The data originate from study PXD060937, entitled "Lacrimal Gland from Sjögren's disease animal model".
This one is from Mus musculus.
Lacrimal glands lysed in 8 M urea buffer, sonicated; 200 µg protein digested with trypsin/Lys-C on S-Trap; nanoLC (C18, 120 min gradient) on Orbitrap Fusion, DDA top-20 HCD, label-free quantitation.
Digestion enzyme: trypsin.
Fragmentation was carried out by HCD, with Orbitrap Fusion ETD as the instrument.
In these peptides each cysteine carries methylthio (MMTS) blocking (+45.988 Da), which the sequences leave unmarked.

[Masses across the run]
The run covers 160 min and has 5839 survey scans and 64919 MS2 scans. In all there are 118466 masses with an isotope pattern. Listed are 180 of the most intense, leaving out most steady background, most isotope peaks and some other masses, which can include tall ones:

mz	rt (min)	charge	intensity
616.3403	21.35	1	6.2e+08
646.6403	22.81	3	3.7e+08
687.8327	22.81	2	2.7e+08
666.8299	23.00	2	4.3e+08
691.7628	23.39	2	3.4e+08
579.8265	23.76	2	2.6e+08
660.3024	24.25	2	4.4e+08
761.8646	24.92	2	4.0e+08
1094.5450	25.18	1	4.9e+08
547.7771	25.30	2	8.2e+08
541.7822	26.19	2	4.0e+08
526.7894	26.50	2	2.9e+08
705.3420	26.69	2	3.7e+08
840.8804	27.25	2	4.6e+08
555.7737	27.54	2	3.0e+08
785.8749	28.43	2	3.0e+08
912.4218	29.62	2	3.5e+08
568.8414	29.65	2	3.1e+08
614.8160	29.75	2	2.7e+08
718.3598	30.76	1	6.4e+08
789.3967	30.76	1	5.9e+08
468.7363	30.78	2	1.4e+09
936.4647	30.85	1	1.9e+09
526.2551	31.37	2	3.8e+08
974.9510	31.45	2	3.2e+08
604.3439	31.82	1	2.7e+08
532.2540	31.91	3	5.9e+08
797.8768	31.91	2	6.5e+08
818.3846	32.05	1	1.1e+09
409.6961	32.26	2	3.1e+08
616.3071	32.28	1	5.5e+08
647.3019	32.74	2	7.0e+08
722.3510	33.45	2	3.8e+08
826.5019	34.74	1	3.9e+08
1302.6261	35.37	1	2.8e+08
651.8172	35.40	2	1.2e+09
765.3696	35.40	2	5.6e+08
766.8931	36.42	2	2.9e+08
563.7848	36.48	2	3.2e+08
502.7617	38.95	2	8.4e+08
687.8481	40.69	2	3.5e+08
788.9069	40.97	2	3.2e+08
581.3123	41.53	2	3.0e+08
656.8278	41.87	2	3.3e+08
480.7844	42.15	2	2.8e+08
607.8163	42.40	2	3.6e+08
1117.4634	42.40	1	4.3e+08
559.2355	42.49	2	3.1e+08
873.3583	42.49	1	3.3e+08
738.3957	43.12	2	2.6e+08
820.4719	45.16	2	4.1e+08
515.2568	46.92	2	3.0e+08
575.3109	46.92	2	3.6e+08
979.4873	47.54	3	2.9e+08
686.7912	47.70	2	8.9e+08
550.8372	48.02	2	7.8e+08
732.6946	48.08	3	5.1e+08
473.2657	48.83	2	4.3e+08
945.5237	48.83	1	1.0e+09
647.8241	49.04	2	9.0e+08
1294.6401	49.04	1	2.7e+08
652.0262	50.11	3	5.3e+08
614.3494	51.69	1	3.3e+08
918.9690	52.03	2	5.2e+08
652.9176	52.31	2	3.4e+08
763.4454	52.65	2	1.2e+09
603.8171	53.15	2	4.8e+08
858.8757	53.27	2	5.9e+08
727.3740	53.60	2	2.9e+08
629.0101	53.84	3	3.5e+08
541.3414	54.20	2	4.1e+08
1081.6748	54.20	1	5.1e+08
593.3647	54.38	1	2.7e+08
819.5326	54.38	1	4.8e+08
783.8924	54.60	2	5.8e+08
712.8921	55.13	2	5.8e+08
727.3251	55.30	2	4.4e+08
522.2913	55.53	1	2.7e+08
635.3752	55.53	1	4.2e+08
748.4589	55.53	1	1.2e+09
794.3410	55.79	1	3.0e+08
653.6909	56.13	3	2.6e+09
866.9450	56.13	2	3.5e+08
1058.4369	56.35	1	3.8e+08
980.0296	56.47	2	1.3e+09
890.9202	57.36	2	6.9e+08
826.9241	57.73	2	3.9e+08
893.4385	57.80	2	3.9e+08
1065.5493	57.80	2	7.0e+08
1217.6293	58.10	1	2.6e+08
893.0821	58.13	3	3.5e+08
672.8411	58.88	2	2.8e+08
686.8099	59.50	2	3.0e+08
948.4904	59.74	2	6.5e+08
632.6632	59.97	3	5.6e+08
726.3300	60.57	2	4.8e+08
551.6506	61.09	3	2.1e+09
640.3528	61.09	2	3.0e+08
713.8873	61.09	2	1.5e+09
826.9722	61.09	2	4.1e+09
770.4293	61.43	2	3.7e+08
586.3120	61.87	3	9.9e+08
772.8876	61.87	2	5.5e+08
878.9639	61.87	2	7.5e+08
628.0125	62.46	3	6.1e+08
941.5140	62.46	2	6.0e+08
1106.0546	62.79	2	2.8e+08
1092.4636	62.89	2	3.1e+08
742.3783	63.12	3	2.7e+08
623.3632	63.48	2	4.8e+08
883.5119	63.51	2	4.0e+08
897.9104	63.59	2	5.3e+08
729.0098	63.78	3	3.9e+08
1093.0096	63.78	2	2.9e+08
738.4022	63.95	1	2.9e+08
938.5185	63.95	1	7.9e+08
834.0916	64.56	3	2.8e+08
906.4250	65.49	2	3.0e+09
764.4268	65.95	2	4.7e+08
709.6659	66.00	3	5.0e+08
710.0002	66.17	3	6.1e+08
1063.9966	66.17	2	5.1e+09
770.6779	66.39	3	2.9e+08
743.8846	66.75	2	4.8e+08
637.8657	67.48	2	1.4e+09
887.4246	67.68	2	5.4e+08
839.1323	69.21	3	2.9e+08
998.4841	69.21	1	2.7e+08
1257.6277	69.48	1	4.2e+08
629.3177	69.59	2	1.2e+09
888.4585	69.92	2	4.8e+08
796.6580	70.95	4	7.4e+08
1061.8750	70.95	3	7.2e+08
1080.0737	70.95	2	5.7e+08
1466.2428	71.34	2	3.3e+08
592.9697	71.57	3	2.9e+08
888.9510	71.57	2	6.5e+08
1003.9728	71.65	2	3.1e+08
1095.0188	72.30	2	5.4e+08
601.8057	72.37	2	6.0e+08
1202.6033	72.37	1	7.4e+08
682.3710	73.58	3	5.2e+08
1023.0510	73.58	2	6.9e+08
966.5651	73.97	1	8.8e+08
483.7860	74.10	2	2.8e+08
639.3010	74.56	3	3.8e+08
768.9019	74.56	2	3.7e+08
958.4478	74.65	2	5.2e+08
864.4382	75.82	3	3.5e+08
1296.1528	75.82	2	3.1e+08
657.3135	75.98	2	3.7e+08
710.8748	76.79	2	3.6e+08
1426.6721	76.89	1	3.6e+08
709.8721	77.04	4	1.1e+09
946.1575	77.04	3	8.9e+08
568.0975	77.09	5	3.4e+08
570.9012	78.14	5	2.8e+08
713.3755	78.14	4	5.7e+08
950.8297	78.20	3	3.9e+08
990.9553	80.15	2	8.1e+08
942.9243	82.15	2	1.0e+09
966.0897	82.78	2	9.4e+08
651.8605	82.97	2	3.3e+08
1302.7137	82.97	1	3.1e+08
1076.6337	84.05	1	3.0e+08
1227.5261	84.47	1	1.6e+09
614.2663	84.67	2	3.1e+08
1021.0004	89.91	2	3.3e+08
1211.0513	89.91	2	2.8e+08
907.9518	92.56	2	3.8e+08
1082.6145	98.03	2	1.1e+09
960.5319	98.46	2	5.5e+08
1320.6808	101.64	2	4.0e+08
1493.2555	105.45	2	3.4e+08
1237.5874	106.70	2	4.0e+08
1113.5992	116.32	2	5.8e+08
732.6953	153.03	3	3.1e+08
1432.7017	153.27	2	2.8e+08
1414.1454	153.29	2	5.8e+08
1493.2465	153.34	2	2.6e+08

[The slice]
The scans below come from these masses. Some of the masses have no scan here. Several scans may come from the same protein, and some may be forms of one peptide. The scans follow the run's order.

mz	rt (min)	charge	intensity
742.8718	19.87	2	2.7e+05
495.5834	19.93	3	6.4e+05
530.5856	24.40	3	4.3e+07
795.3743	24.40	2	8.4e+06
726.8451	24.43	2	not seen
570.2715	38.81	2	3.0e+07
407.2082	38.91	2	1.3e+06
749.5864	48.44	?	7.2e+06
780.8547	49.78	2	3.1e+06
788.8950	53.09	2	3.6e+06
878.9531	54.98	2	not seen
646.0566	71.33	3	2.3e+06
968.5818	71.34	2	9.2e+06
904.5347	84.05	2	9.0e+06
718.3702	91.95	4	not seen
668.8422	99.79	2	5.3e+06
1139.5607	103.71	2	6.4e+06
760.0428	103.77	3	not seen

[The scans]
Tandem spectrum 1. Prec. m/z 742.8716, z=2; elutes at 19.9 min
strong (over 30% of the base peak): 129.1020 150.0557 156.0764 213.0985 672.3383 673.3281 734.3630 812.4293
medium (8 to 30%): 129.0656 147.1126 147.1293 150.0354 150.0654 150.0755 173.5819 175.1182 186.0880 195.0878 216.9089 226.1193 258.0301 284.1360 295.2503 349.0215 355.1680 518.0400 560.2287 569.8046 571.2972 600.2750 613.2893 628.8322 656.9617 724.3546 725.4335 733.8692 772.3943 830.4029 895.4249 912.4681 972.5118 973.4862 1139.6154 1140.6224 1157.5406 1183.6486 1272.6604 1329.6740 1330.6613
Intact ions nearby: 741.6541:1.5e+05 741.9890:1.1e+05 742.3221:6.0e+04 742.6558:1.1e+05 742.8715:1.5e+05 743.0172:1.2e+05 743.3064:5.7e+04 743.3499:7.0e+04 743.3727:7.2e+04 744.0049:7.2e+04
Suggested sequence: NNHGHIVTVASAAGH
Confidence: 99%
Assigned peaks:
* 156.0764 = y1
* 195.0878 = y2-H2O
* 213.0985 = y2
* 284.1360 = y3
* 355.1680 = y4
* 560.2287 = b5
* 628.8322 = y13++
* 673.3281 = b6
* 733.8692 = precursor-H2O++
* 734.3630 = precursor-NH3++
* 772.3943 = b7
* 812.4293 = y9
* 972.5118 = b9
* 1272.6604 = b13
* 1329.6740 = b14

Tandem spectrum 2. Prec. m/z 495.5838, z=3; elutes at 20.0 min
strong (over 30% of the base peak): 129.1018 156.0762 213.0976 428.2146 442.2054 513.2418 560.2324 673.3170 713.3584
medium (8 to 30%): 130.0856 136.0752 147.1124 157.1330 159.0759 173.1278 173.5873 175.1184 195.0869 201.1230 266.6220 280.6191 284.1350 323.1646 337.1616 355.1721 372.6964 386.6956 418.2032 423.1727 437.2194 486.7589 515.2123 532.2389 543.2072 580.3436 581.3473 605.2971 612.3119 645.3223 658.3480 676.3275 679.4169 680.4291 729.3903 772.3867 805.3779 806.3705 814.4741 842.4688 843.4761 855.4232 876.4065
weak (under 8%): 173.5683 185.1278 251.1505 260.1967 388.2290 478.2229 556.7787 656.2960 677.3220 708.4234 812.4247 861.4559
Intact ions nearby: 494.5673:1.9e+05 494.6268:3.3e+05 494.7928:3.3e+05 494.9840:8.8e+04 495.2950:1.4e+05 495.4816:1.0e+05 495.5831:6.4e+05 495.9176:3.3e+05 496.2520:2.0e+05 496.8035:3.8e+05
The same neutral mass as scan 1, at another charge and at about the same time. Recurring here: scan 1's b5, b6, b7, y1, y2, y3, y4 and y9.
Suggested sequence: NNHGHIVTVASAAGH
Confidence: 99%
Assigned peaks:
* 156.0762 = y1
* 159.0759 = internal AS
* 173.1278 = internal VT-CO
* 195.0869 = y2-H2O
* 201.1230 = internal VT
* 213.0976 = y2
* 251.1505 = internal HI
* 280.6191 = b5++
* 284.1350 = y3
* 337.1616 = b6++
* 355.1721 = y4
* 386.6956 = b7++
* 423.1727 = b4
* 428.2146 = b8-H2O++
* 437.2194 = b8++
* 442.2054 = y5
* 486.7589 = b9++
* 513.2418 = y6
* 532.2389 = a5
* 543.2072 = b5-NH3
* 556.7787 = b11-H2O++
* 560.2324 = b5
* 612.3119 = y7
* 645.3223 = a6
* 656.2960 = b6-NH3
* 673.3170 = b6
* 713.3584 = y8
* 772.3867 = b7
* 812.4247 = y9
* 855.4232 = b8-H2O

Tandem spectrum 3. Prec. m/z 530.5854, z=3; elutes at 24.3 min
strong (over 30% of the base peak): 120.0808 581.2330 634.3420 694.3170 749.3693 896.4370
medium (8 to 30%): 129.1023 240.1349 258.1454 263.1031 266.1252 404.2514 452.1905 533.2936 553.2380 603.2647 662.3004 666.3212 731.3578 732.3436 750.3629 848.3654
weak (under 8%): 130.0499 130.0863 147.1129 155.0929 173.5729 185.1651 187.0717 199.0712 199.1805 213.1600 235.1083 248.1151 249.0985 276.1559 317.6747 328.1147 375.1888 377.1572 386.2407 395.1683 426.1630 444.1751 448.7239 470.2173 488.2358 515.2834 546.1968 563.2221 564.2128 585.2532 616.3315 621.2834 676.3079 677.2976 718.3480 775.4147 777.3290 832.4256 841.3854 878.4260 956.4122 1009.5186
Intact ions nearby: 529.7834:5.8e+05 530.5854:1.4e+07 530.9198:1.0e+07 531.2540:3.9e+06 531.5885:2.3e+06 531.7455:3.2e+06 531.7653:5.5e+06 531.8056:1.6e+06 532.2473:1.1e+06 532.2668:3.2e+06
Suggested sequence: HQEGEIFDTEKEK
Confidence: 99%
Assigned peaks:
* 120.0808 = F immonium
* 129.1023 = y1-H2O
* 130.0863 = y1-NH3
* 147.1129 = y1
* 187.0717 = internal EG
* 235.1083 = internal FD-CO
* 248.1151 = b2-H2O
* 249.0985 = b2-NH3
* 258.1454 = y2-H2O
* 263.1031 = internal FD
* 266.1252 = b2
* 276.1559 = y2
* 317.6747 = y5++
* 375.1888 = y6++
* 377.1572 = b3-H2O
* 386.2407 = y3-H2O
* 395.1683 = b3
* 404.2514 = y3
* 444.1751 = internal QEGE
* 448.7239 = y7++
* 452.1905 = b4
* 488.2358 = internal TEKE
* 515.2834 = y4-H2O
* 533.2936 = y4
* 553.2380 = a5
* 563.2221 = b5-H2O
* 581.2330 = b5
* 616.3315 = y5-H2O
* 634.3420 = y5
* 666.3212 = a6
* 676.3079 = b6-H2O
* 694.3170 = b6
* 731.3578 = y6-H2O
* 732.3436 = y6-NH3
* 749.3693 = y6
* 841.3854 = b7
* 878.4260 = y7-H2O
* 896.4370 = y7
* 956.4122 = b8
* 1009.5186 = y8

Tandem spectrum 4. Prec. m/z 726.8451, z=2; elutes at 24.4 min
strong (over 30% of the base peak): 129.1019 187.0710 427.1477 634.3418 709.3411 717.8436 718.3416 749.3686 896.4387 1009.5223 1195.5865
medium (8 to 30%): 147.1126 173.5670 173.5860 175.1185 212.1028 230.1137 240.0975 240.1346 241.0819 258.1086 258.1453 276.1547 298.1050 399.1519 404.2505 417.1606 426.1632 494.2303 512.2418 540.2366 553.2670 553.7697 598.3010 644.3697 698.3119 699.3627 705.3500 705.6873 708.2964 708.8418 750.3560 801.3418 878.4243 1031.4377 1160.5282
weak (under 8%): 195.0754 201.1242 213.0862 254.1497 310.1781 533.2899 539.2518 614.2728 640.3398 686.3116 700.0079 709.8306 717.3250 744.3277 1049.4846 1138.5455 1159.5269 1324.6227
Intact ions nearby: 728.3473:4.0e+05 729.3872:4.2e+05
Relative to scan 3, the neutral mass is about 137.06 Da lighter. Recurring here: that scan's y1, y2, y3, y4, y5, y6, y7 and y8. Moved by the same mass: that scan's b3 to 258.1086 (b2 here).
Suggested sequence: QEGEIFDTEKEK
Confidence: 99%
Assigned peaks:
* 129.1019 = y1-H2O
* 147.1126 = y1
* 187.0710 = internal EG
* 230.1137 = a2
* 240.0975 = b2-H2O
* 241.0819 = b2-NH3
* 258.1086 = b2
* 258.1453 = y2-H2O
* 276.1547 = y2
* 298.1050 = b3-NH3
* 404.2505 = y3
* 426.1632 = b4-H2O
* 427.1477 = b4-NH3
* 533.2899 = y4
* 539.2518 = b5-H2O
* 540.2366 = b5-NH3
* 598.3010 = y10++
* 634.3418 = y5
* 686.3116 = b6-H2O
* 717.8436 = precursor-H2O++
* 718.3416 = precursor-NH3++
* 749.3686 = y6
* 801.3418 = b7-H2O
* 878.4243 = y7-H2O
* 896.4387 = y7
* 1009.5223 = y8
* 1031.4377 = b9-H2O
* 1159.5269 = b10-H2O
* 1160.5282 = b10-H2O M+1
* 1195.5865 = y10
* 1324.6227 = y11

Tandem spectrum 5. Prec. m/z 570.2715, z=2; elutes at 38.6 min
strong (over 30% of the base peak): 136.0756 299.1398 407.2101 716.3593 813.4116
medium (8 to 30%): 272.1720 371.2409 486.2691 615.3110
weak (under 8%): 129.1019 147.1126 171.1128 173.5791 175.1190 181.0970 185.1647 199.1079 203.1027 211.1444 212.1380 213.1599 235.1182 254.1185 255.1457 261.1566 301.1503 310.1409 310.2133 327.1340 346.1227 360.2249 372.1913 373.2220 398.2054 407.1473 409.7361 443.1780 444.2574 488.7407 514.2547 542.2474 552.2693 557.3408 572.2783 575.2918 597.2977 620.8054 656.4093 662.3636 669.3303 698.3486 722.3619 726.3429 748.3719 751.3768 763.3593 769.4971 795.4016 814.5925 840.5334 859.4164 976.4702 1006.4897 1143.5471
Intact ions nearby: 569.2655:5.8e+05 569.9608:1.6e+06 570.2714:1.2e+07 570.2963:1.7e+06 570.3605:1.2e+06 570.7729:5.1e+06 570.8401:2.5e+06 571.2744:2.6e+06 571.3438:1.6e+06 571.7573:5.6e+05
Suggested sequence: YYPTEDVPR
Confidence: 99%
Assigned peaks:
* 136.0756 = Y immonium
* 171.1128 = internal PT-CO
* 175.1190 = y1
* 181.0970 = internal PT-H2O
* 199.1079 = internal PT
* 255.1457 = y2-NH3
* 272.1720 = y2
* 299.1398 = a2
* 327.1340 = b2
* 346.1227 = internal TED
* 371.2409 = y3
* 398.2054 = y7-H2O++
* 407.2101 = y7++
* 443.1780 = internal PTED
* 486.2691 = y4
* 488.7407 = y8++
* 542.2474 = internal PTEDV
* 597.2977 = y5-H2O
* 615.3110 = y5
* 698.3486 = y6-H2O
* 716.3593 = y6
* 795.4016 = y7-H2O
* 813.4116 = y7
* 976.4702 = y8
Probably mixed in: ATQALVLAPTR, charge 2, m/z 570.84; its peaks: b3 301.1503, b4 372.1913, y3 373.2220, y4 444.2574, y5 557.3408, y6 656.4093, y7 769.4971, y8 840.5334

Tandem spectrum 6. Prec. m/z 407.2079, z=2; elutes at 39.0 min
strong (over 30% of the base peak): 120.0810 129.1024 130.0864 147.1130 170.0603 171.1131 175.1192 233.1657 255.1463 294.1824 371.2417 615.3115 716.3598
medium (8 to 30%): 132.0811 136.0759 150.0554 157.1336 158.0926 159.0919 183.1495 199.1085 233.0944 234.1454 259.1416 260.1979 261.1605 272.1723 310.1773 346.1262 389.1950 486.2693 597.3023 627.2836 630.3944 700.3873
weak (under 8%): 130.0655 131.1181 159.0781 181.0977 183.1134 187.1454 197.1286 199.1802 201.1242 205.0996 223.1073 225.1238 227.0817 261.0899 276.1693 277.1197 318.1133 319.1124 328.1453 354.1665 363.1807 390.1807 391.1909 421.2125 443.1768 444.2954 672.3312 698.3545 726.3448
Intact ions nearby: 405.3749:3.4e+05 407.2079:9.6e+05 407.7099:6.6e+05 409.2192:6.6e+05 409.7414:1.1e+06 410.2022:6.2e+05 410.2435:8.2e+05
Relative to scan 5, this peptide measures about 326.13 Da lighter. Recurring here: scan 5's y1, y2, y3, y4, y5 and y6.
Suggested sequence: PTEDVPR
Confidence: 99%
Assigned peaks:
* 158.0926 = y1-NH3
* 171.1131 = a2
* 175.1192 = y1
* 181.0977 = b2-H2O
* 199.1085 = b2
* 255.1463 = y2-NH3
* 272.1723 = y2
* 346.1262 = internal TED
* 371.2417 = y3
* 443.1768 = b4
* 486.2693 = y4
* 597.3023 = y5-H2O
* 615.3115 = y5
* 698.3545 = y6-H2O
* 716.3598 = y6

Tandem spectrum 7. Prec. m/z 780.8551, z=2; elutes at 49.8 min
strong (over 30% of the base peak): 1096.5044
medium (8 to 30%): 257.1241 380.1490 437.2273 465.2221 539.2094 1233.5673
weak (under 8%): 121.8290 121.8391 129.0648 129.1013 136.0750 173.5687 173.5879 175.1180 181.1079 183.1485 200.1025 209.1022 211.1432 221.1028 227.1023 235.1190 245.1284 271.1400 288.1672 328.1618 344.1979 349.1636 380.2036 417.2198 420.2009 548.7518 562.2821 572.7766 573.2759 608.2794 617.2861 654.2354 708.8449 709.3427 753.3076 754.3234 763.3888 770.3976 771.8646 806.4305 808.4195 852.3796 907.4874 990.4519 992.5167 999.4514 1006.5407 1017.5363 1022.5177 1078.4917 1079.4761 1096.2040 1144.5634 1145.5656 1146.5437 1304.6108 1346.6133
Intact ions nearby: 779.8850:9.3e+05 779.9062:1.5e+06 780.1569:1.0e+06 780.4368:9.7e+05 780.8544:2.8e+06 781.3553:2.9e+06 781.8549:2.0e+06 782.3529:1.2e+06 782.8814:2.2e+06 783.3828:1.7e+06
Suggested sequence: GAQAHPFVVDCSQR
Confidence: 99%
Assigned peaks:
* 129.0648 = b2
* 175.1180 = y1
* 235.1190 = internal HP
* 245.1284 = internal PF
* 257.1241 = b3
* 271.1400 = internal AQA
* 328.1618 = b4
* 344.1979 = internal PFV
* 437.2273 = a5
* 465.2221 = b5
* 539.2094 = y4
* 548.7518 = y9++
* 562.2821 = b6
* 608.2794 = y10-H2O++
* 617.2861 = y10++
* 654.2354 = y5
* 709.3427 = b7
* 753.3076 = y6
* 771.8646 = precursor-H2O++
* 808.4195 = b8
* 852.3796 = y7
* 907.4874 = b9
* 999.4514 = y8
* 1022.5177 = b10
* 1078.4917 = y9-H2O
* 1079.4761 = y9-NH3
* 1096.5044 = y9
* 1233.5673 = y10
* 1304.6108 = y11

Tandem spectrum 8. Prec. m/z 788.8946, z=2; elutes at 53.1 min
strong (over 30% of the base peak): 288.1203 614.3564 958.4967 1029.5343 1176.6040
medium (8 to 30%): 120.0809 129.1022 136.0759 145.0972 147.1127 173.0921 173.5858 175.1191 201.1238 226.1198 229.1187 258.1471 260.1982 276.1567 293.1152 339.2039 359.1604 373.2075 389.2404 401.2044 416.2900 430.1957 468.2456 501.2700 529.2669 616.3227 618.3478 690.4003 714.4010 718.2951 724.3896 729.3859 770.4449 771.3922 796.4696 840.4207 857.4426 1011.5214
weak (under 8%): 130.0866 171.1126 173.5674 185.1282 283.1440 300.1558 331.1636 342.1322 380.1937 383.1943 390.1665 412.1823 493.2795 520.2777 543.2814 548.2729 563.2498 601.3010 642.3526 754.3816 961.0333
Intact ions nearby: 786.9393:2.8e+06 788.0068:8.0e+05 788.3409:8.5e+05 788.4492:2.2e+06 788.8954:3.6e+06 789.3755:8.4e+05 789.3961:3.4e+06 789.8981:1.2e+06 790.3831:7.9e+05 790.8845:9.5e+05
Suggested sequence: TADLFATQDPQIEK
Confidence: 99%
Assigned peaks:
* 120.0809 = F immonium
* 129.1022 = y1-H2O
* 130.0866 = y1-NH3
* 145.0972 = a2
* 147.1127 = y1
* 173.0921 = b2
* 201.1238 = internal DL-CO
* 226.1198 = internal PQ
* 229.1187 = internal DL
* 258.1471 = y2-H2O
* 276.1567 = y2
* 288.1203 = b3
* 300.1558 = internal ADL
* 339.2039 = internal PQI
* 373.2075 = a4
* 383.1943 = b4-H2O
* 389.2404 = y3
* 401.2044 = b4
* 468.2456 = internal PQIE
* 520.2777 = a5
* 548.2729 = b5
* 601.3010 = b6-H2O
* 614.3564 = y5
* 729.3859 = y6
* 840.4207 = y7-NH3
* 857.4426 = y7
* 958.4967 = y8
* 1011.5214 = y9-H2O
* 1029.5343 = y9
* 1176.6040 = y10

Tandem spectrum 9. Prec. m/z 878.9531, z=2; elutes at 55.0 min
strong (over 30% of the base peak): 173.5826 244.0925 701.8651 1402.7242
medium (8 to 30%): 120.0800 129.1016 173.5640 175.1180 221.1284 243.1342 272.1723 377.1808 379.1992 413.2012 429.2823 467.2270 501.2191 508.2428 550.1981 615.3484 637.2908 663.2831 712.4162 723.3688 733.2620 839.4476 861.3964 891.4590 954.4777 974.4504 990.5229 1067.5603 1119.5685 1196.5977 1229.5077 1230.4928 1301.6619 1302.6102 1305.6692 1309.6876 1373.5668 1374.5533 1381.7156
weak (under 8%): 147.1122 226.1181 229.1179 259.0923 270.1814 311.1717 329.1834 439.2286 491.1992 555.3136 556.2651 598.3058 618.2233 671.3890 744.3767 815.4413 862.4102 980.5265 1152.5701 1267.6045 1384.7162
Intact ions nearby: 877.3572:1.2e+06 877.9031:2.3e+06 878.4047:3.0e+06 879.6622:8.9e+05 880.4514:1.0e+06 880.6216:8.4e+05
Suggested sequence: TFQALEIDLQAQHSR
Confidence: 90%
Assigned peaks:
* 120.0800 = F immonium
* 175.1180 = y1
* 221.1284 = a2
* 377.1808 = b3
* 598.3058 = y5
* 839.4476 = y7
* 954.4777 = y8
* 1067.5603 = y9
* 1196.5977 = y10
* 1309.6876 = y11

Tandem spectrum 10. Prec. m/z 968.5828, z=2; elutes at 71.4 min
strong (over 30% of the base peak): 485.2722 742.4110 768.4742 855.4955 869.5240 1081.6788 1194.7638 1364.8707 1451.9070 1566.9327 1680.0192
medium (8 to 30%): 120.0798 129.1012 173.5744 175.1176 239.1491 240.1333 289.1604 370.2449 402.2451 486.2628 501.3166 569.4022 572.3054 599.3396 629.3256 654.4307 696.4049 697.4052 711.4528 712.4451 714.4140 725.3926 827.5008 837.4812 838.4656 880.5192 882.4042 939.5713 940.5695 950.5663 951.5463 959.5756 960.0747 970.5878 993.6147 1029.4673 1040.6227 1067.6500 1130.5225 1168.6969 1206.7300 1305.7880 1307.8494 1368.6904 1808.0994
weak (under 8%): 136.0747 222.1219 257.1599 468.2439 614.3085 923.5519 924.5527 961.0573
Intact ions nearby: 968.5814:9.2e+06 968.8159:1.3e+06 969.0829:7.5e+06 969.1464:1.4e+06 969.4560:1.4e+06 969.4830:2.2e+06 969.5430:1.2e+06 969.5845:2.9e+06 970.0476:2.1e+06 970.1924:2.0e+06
Suggested sequence: KQLDSGLLLVTGPLVINR
Confidence: 99%
Assigned peaks:
* 175.1176 = y1
* 239.1491 = b2-H2O
* 240.1333 = b2-NH3
* 257.1599 = b2
* 289.1604 = y2
* 370.2449 = b3
* 402.2451 = y3
* 468.2439 = b4-NH3
* 485.2722 = b4
* 501.3166 = y4
* 572.3054 = b5
* 629.3256 = b6
* 654.4307 = y12++
* 711.4528 = y6
* 714.4140 = a7
* 725.3926 = b7-NH3
* 742.4110 = b7
* 768.4742 = y7
* 827.5008 = a8
* 837.4812 = b8-H2O
* 838.4656 = b8-NH3
* 855.4955 = b8
* 869.5240 = y8
* 950.5663 = b9-H2O
* 951.5463 = b9-NH3
* 959.5756 = precursor-H2O++
* 960.0747 = precursor-NH3++
* 1067.6500 = b10
* 1081.6788 = y10
* 1168.6969 = b11
* 1194.7638 = y11
* 1307.8494 = y12
* 1364.8707 = y13
* 1451.9070 = y14
* 1566.9327 = y15
* 1680.0192 = y16
* 1808.0994 = y17

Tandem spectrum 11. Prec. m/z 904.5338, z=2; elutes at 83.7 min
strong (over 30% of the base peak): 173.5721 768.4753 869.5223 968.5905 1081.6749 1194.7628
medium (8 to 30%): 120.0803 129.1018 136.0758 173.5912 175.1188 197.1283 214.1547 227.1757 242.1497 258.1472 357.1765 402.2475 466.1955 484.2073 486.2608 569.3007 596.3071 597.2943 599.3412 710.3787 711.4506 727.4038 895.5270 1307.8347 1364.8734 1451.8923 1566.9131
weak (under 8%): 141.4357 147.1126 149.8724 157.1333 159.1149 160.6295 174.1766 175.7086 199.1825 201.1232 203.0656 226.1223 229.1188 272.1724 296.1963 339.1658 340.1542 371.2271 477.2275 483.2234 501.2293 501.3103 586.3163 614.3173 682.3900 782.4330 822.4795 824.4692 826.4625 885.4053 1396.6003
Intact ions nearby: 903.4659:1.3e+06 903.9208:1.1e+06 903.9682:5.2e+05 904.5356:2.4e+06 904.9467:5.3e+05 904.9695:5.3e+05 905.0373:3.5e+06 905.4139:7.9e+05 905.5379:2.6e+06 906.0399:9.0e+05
Compared with scan 10, this peptide measures about 128.10 Da lighter. Recurring here: scan 10's y7, y8, y10, y11, y12, y13, y14 and y15. Shifted by that mass: scan 10's b3 to 242.1497 (b2 here), b4 to 357.1765 (b3 here), b6 to 501.2293 (b5 here), b7 to 614.3173 (b6 here), b8 to 727.4038 (b7 here).
Suggested sequence: QLDSGLLLVTGPLVINR
Confidence: 99%
Assigned peaks:
* 175.1188 = y1
* 199.1825 = internal LL-CO
* 201.1232 = internal VT
* 203.0656 = internal DS
* 214.1547 = a2
* 227.1757 = internal LL
* 229.1188 = internal LD
* 242.1497 = b2
* 258.1472 = internal SGL
* 339.1658 = b3-H2O
* 340.1542 = b3-NH3
* 357.1765 = b3
* 371.2271 = internal SGLL
* 402.2475 = y3
* 483.2234 = b5-H2O
* 484.2073 = b5-NH3
* 501.2293 = b5
* 501.3103 = y4
* 586.3163 = a6
* 596.3071 = b6-H2O
* 597.2943 = b6-NH3
* 614.3173 = b6
* 710.3787 = b7-NH3
* 711.4506 = y6
* 727.4038 = b7
* 768.4753 = y7
* 822.4795 = b8-H2O
* 869.5223 = y8
* 895.5270 = precursor-H2O++
* 968.5905 = y9
* 1081.6749 = y10
* 1194.7628 = y11
* 1307.8347 = y12
* 1364.8734 = y13
* 1451.8923 = y14
* 1566.9131 = y15

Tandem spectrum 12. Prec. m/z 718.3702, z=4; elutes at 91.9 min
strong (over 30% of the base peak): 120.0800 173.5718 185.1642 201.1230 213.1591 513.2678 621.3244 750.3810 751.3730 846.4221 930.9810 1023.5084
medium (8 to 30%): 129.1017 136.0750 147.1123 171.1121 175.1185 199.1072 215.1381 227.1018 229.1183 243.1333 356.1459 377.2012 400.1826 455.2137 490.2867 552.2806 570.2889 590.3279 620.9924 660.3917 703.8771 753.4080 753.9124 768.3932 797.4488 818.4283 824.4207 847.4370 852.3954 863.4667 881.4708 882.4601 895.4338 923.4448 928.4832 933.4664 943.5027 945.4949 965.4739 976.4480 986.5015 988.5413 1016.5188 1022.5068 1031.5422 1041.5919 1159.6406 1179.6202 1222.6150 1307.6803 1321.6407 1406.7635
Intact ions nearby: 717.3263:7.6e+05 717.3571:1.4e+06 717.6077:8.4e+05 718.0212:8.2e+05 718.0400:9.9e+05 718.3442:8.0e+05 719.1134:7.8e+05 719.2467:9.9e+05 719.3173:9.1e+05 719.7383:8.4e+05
Suggested sequence: PSTNLGPTLEPEEVVEHLMHGILTEK
Confidence: 99%
Assigned peaks:
* 129.1017 = y1-H2O
* 147.1123 = y1
* 171.1121 = internal LG
* 199.1072 = internal PT
* 201.1230 = internal EV-CO
* 215.1381 = internal TL
* 227.1018 = internal EP
* 229.1183 = internal EV
* 243.1333 = internal LE
* 356.1459 = internal EPE
* 377.2012 = y3
* 400.1826 = b4
* 455.2137 = internal PEEV
* 490.2867 = y4
* 513.2678 = b5
* 552.2806 = b6-H2O
* 570.2889 = b6
* 620.9924 = y16+++
* 621.3244 = y16+++ M+1
* 660.3917 = y6
* 703.8771 = y12++
* 750.3810 = b8-H2O
* 751.3730 = b8-NH3
* 753.4080 = y13++
* 753.9124 = y13++ M+1
* 768.3932 = b8
* 797.4488 = y7
* 824.4207 = y22+++
* 863.4667 = b9-H2O
* 881.4708 = b9
* 882.4601 = y15++
* 928.4832 = y8
* 930.9810 = y16++
* 986.5015 = y17-H2O++
* 1041.5919 = y9
* 1179.6202 = y21++
* 1307.6803 = y11
* 1406.7635 = y12

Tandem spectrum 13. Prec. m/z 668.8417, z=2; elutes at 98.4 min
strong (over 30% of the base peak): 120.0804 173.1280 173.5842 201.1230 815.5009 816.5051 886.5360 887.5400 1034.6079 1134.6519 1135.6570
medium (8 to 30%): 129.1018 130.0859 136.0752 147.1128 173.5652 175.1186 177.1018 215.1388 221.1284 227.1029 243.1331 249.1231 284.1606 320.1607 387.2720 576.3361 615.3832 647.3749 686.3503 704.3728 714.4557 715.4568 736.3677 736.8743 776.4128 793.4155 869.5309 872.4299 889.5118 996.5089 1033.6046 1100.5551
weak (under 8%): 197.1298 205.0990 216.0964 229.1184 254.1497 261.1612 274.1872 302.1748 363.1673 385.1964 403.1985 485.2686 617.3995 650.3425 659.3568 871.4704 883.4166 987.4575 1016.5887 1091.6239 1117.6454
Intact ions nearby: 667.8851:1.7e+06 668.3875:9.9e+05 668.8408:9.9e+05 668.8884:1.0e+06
Suggested sequence: unknown
A peptide near this m/z would explain some peaks: TVTFATVIDIVR, charge 2, m/z 667.89; its peaks: y1 175.1186, b2 201.1230, y2 274.1872, y3 387.2720, y5 615.3832, y6 714.4557, y7 815.5009, y8 886.5360, y9 1033.6046, y10 1134.6519

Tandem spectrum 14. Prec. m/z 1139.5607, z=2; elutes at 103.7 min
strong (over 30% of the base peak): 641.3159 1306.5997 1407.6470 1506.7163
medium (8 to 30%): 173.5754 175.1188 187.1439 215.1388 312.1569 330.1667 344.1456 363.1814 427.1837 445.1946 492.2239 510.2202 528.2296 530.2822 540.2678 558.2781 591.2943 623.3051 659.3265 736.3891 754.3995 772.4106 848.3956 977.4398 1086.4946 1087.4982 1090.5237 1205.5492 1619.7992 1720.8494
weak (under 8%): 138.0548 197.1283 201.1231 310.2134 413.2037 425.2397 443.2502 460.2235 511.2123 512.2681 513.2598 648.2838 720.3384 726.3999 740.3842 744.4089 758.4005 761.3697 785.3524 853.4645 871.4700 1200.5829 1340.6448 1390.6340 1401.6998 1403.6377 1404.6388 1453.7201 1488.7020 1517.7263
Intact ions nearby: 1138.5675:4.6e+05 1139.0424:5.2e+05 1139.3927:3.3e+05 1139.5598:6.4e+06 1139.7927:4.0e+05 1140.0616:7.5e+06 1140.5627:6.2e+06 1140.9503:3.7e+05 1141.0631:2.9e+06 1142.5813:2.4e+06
Suggested sequence: TLDDLTIVTTDLEQEVEGMR
Confidence: 99%
Assigned peaks:
* 175.1188 = y1
* 187.1439 = a2
* 197.1283 = b2-H2O
* 201.1231 = internal VT
* 215.1388 = b2
* 312.1569 = b3-H2O
* 330.1667 = b3
* 344.1456 = internal LDD
* 363.1814 = y3
* 427.1837 = b4-H2O
* 443.2502 = internal DLTI
* 445.1946 = b4
* 492.2239 = y4
* 530.2822 = a5
* 540.2678 = b5-H2O
* 558.2781 = b5
* 591.2943 = y5
* 641.3159 = b6-H2O
* 659.3265 = b6
* 720.3384 = y6
* 754.3995 = b7-H2O
* 772.4106 = b7
* 848.3956 = y7
* 853.4645 = b8-H2O
* 977.4398 = y8
* 1090.5237 = y9
* 1205.5492 = y10
* 1306.5997 = y11
* 1407.6470 = y12
* 1488.7020 = y13-H2O
* 1506.7163 = y13
* 1619.7992 = y14
* 1720.8494 = y15

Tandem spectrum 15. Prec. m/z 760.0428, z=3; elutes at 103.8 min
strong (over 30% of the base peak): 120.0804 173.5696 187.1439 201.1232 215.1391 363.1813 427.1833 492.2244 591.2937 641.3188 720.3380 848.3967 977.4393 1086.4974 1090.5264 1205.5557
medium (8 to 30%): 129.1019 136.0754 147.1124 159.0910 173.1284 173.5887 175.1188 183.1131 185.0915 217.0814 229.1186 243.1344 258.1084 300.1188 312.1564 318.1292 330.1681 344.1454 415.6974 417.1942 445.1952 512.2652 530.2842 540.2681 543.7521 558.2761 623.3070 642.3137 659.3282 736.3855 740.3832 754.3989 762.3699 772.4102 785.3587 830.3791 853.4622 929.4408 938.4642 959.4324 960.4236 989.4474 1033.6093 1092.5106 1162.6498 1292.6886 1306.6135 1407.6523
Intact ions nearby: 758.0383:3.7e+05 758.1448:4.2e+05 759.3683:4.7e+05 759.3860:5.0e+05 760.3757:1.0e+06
Same neutral mass as scan 14, in a different charge state and at about the same time. The peaks in common include scan 14's y5, y6, y7, y8, y9, y10, y11 and y12.
Suggested sequence: TLDDLTIVTTDLEQEVEGMR
Confidence: 99%
Assigned peaks:
* 173.1284 = internal VT-CO
* 175.1188 = y1
* 183.1131 = internal VT-H2O
* 187.1439 = a2
* 201.1232 = internal VT
* 215.1391 = b2
* 217.0814 = internal TD
* 229.1186 = internal LD
* 243.1344 = internal LE
* 258.1084 = internal EQ
* 300.1188 = internal TTD-H2O
* 312.1564 = b3-H2O
* 318.1292 = internal TTD
* 330.1681 = b3
* 344.1454 = internal LDD
* 363.1813 = y3
* 415.6974 = y7-H2O++
* 427.1833 = b4-H2O
* 445.1952 = b4
* 492.2244 = y4
* 530.2842 = a5
* 540.2681 = b5-H2O
* 558.2761 = b5
* 591.2937 = y5
* 641.3188 = b6-H2O
* 659.3282 = b6
* 720.3380 = y6
* 754.3989 = b7-H2O
* 772.4102 = b7
* 830.3791 = y7-H2O
* 848.3967 = y7
* 853.4622 = b8-H2O
* 959.4324 = y8-H2O
* 960.4236 = y8-NH3
* 977.4393 = y8
* 1090.5264 = y9
* 1205.5557 = y10
* 1306.6135 = y11
* 1407.6523 = y12

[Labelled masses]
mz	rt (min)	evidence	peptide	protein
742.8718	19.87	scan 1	NNHGHIVTVASAAGH	Hsd17b11
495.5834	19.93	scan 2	NNHGHIVTVASAAGH	Hsd17b11
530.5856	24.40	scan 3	HQEGEIFDTEKEK	Rpl6
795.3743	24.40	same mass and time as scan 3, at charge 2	HQEGEIFDTEKEK	Rpl6
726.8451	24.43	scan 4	QEGEIFDTEKEK	Rpl6
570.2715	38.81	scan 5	YYPTEDVPR	Rpl6
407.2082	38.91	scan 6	PTEDVPR	Rpl6
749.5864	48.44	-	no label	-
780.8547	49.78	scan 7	GAQAHPFVVDCSQR	Hsd17b11
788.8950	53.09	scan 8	TADLFATQDPQIEK	Hsd17b11
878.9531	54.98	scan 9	TFQALEIDLQAQHSR	Krt23 (or a close relative), a contaminant
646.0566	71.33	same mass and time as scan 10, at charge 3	KQLDSGLLLVTGPLVINR	Rpl6
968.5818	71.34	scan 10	KQLDSGLLLVTGPLVINR	Rpl6
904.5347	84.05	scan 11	QLDSGLLLVTGPLVINR	Rpl6
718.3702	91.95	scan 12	PSTNLGPTLEPEEVVEHLMHGILTEK	Hsd17b11
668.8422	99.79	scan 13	no label	-
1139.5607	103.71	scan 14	TLDDLTIVTTDLEQEVEGMR	Krt23 (or a close relative), a contaminant
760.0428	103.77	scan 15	TLDDLTIVTTDLEQEVEGMR	Krt23 (or a close relative), a contaminant

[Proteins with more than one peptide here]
- Scans 1, 2, 7, 8 and 12: 4 peptides of Estradiol 17-beta-dehydrogenase 11 (Hsd17b11, Q9EQ06). These scans cover residues 84-97, 126-139, 162-176 and 229-254 of its 298 residues.
- Scans 3, 4, 5, 6, 10 and 11: 6 peptides of Large ribosomal subunit protein eL6 (Rpl6, P47911). These scans cover residues 123-131, 174-191 and 235-247 of its 296 residues.
- Scans 9, 14 and 15: 2 peptides of Keratin, type I cytoskeletal 23 (Krt23, Q99PS0), a common contaminant. These scans cover residues 181-200 and 293-307 of its 422 residues.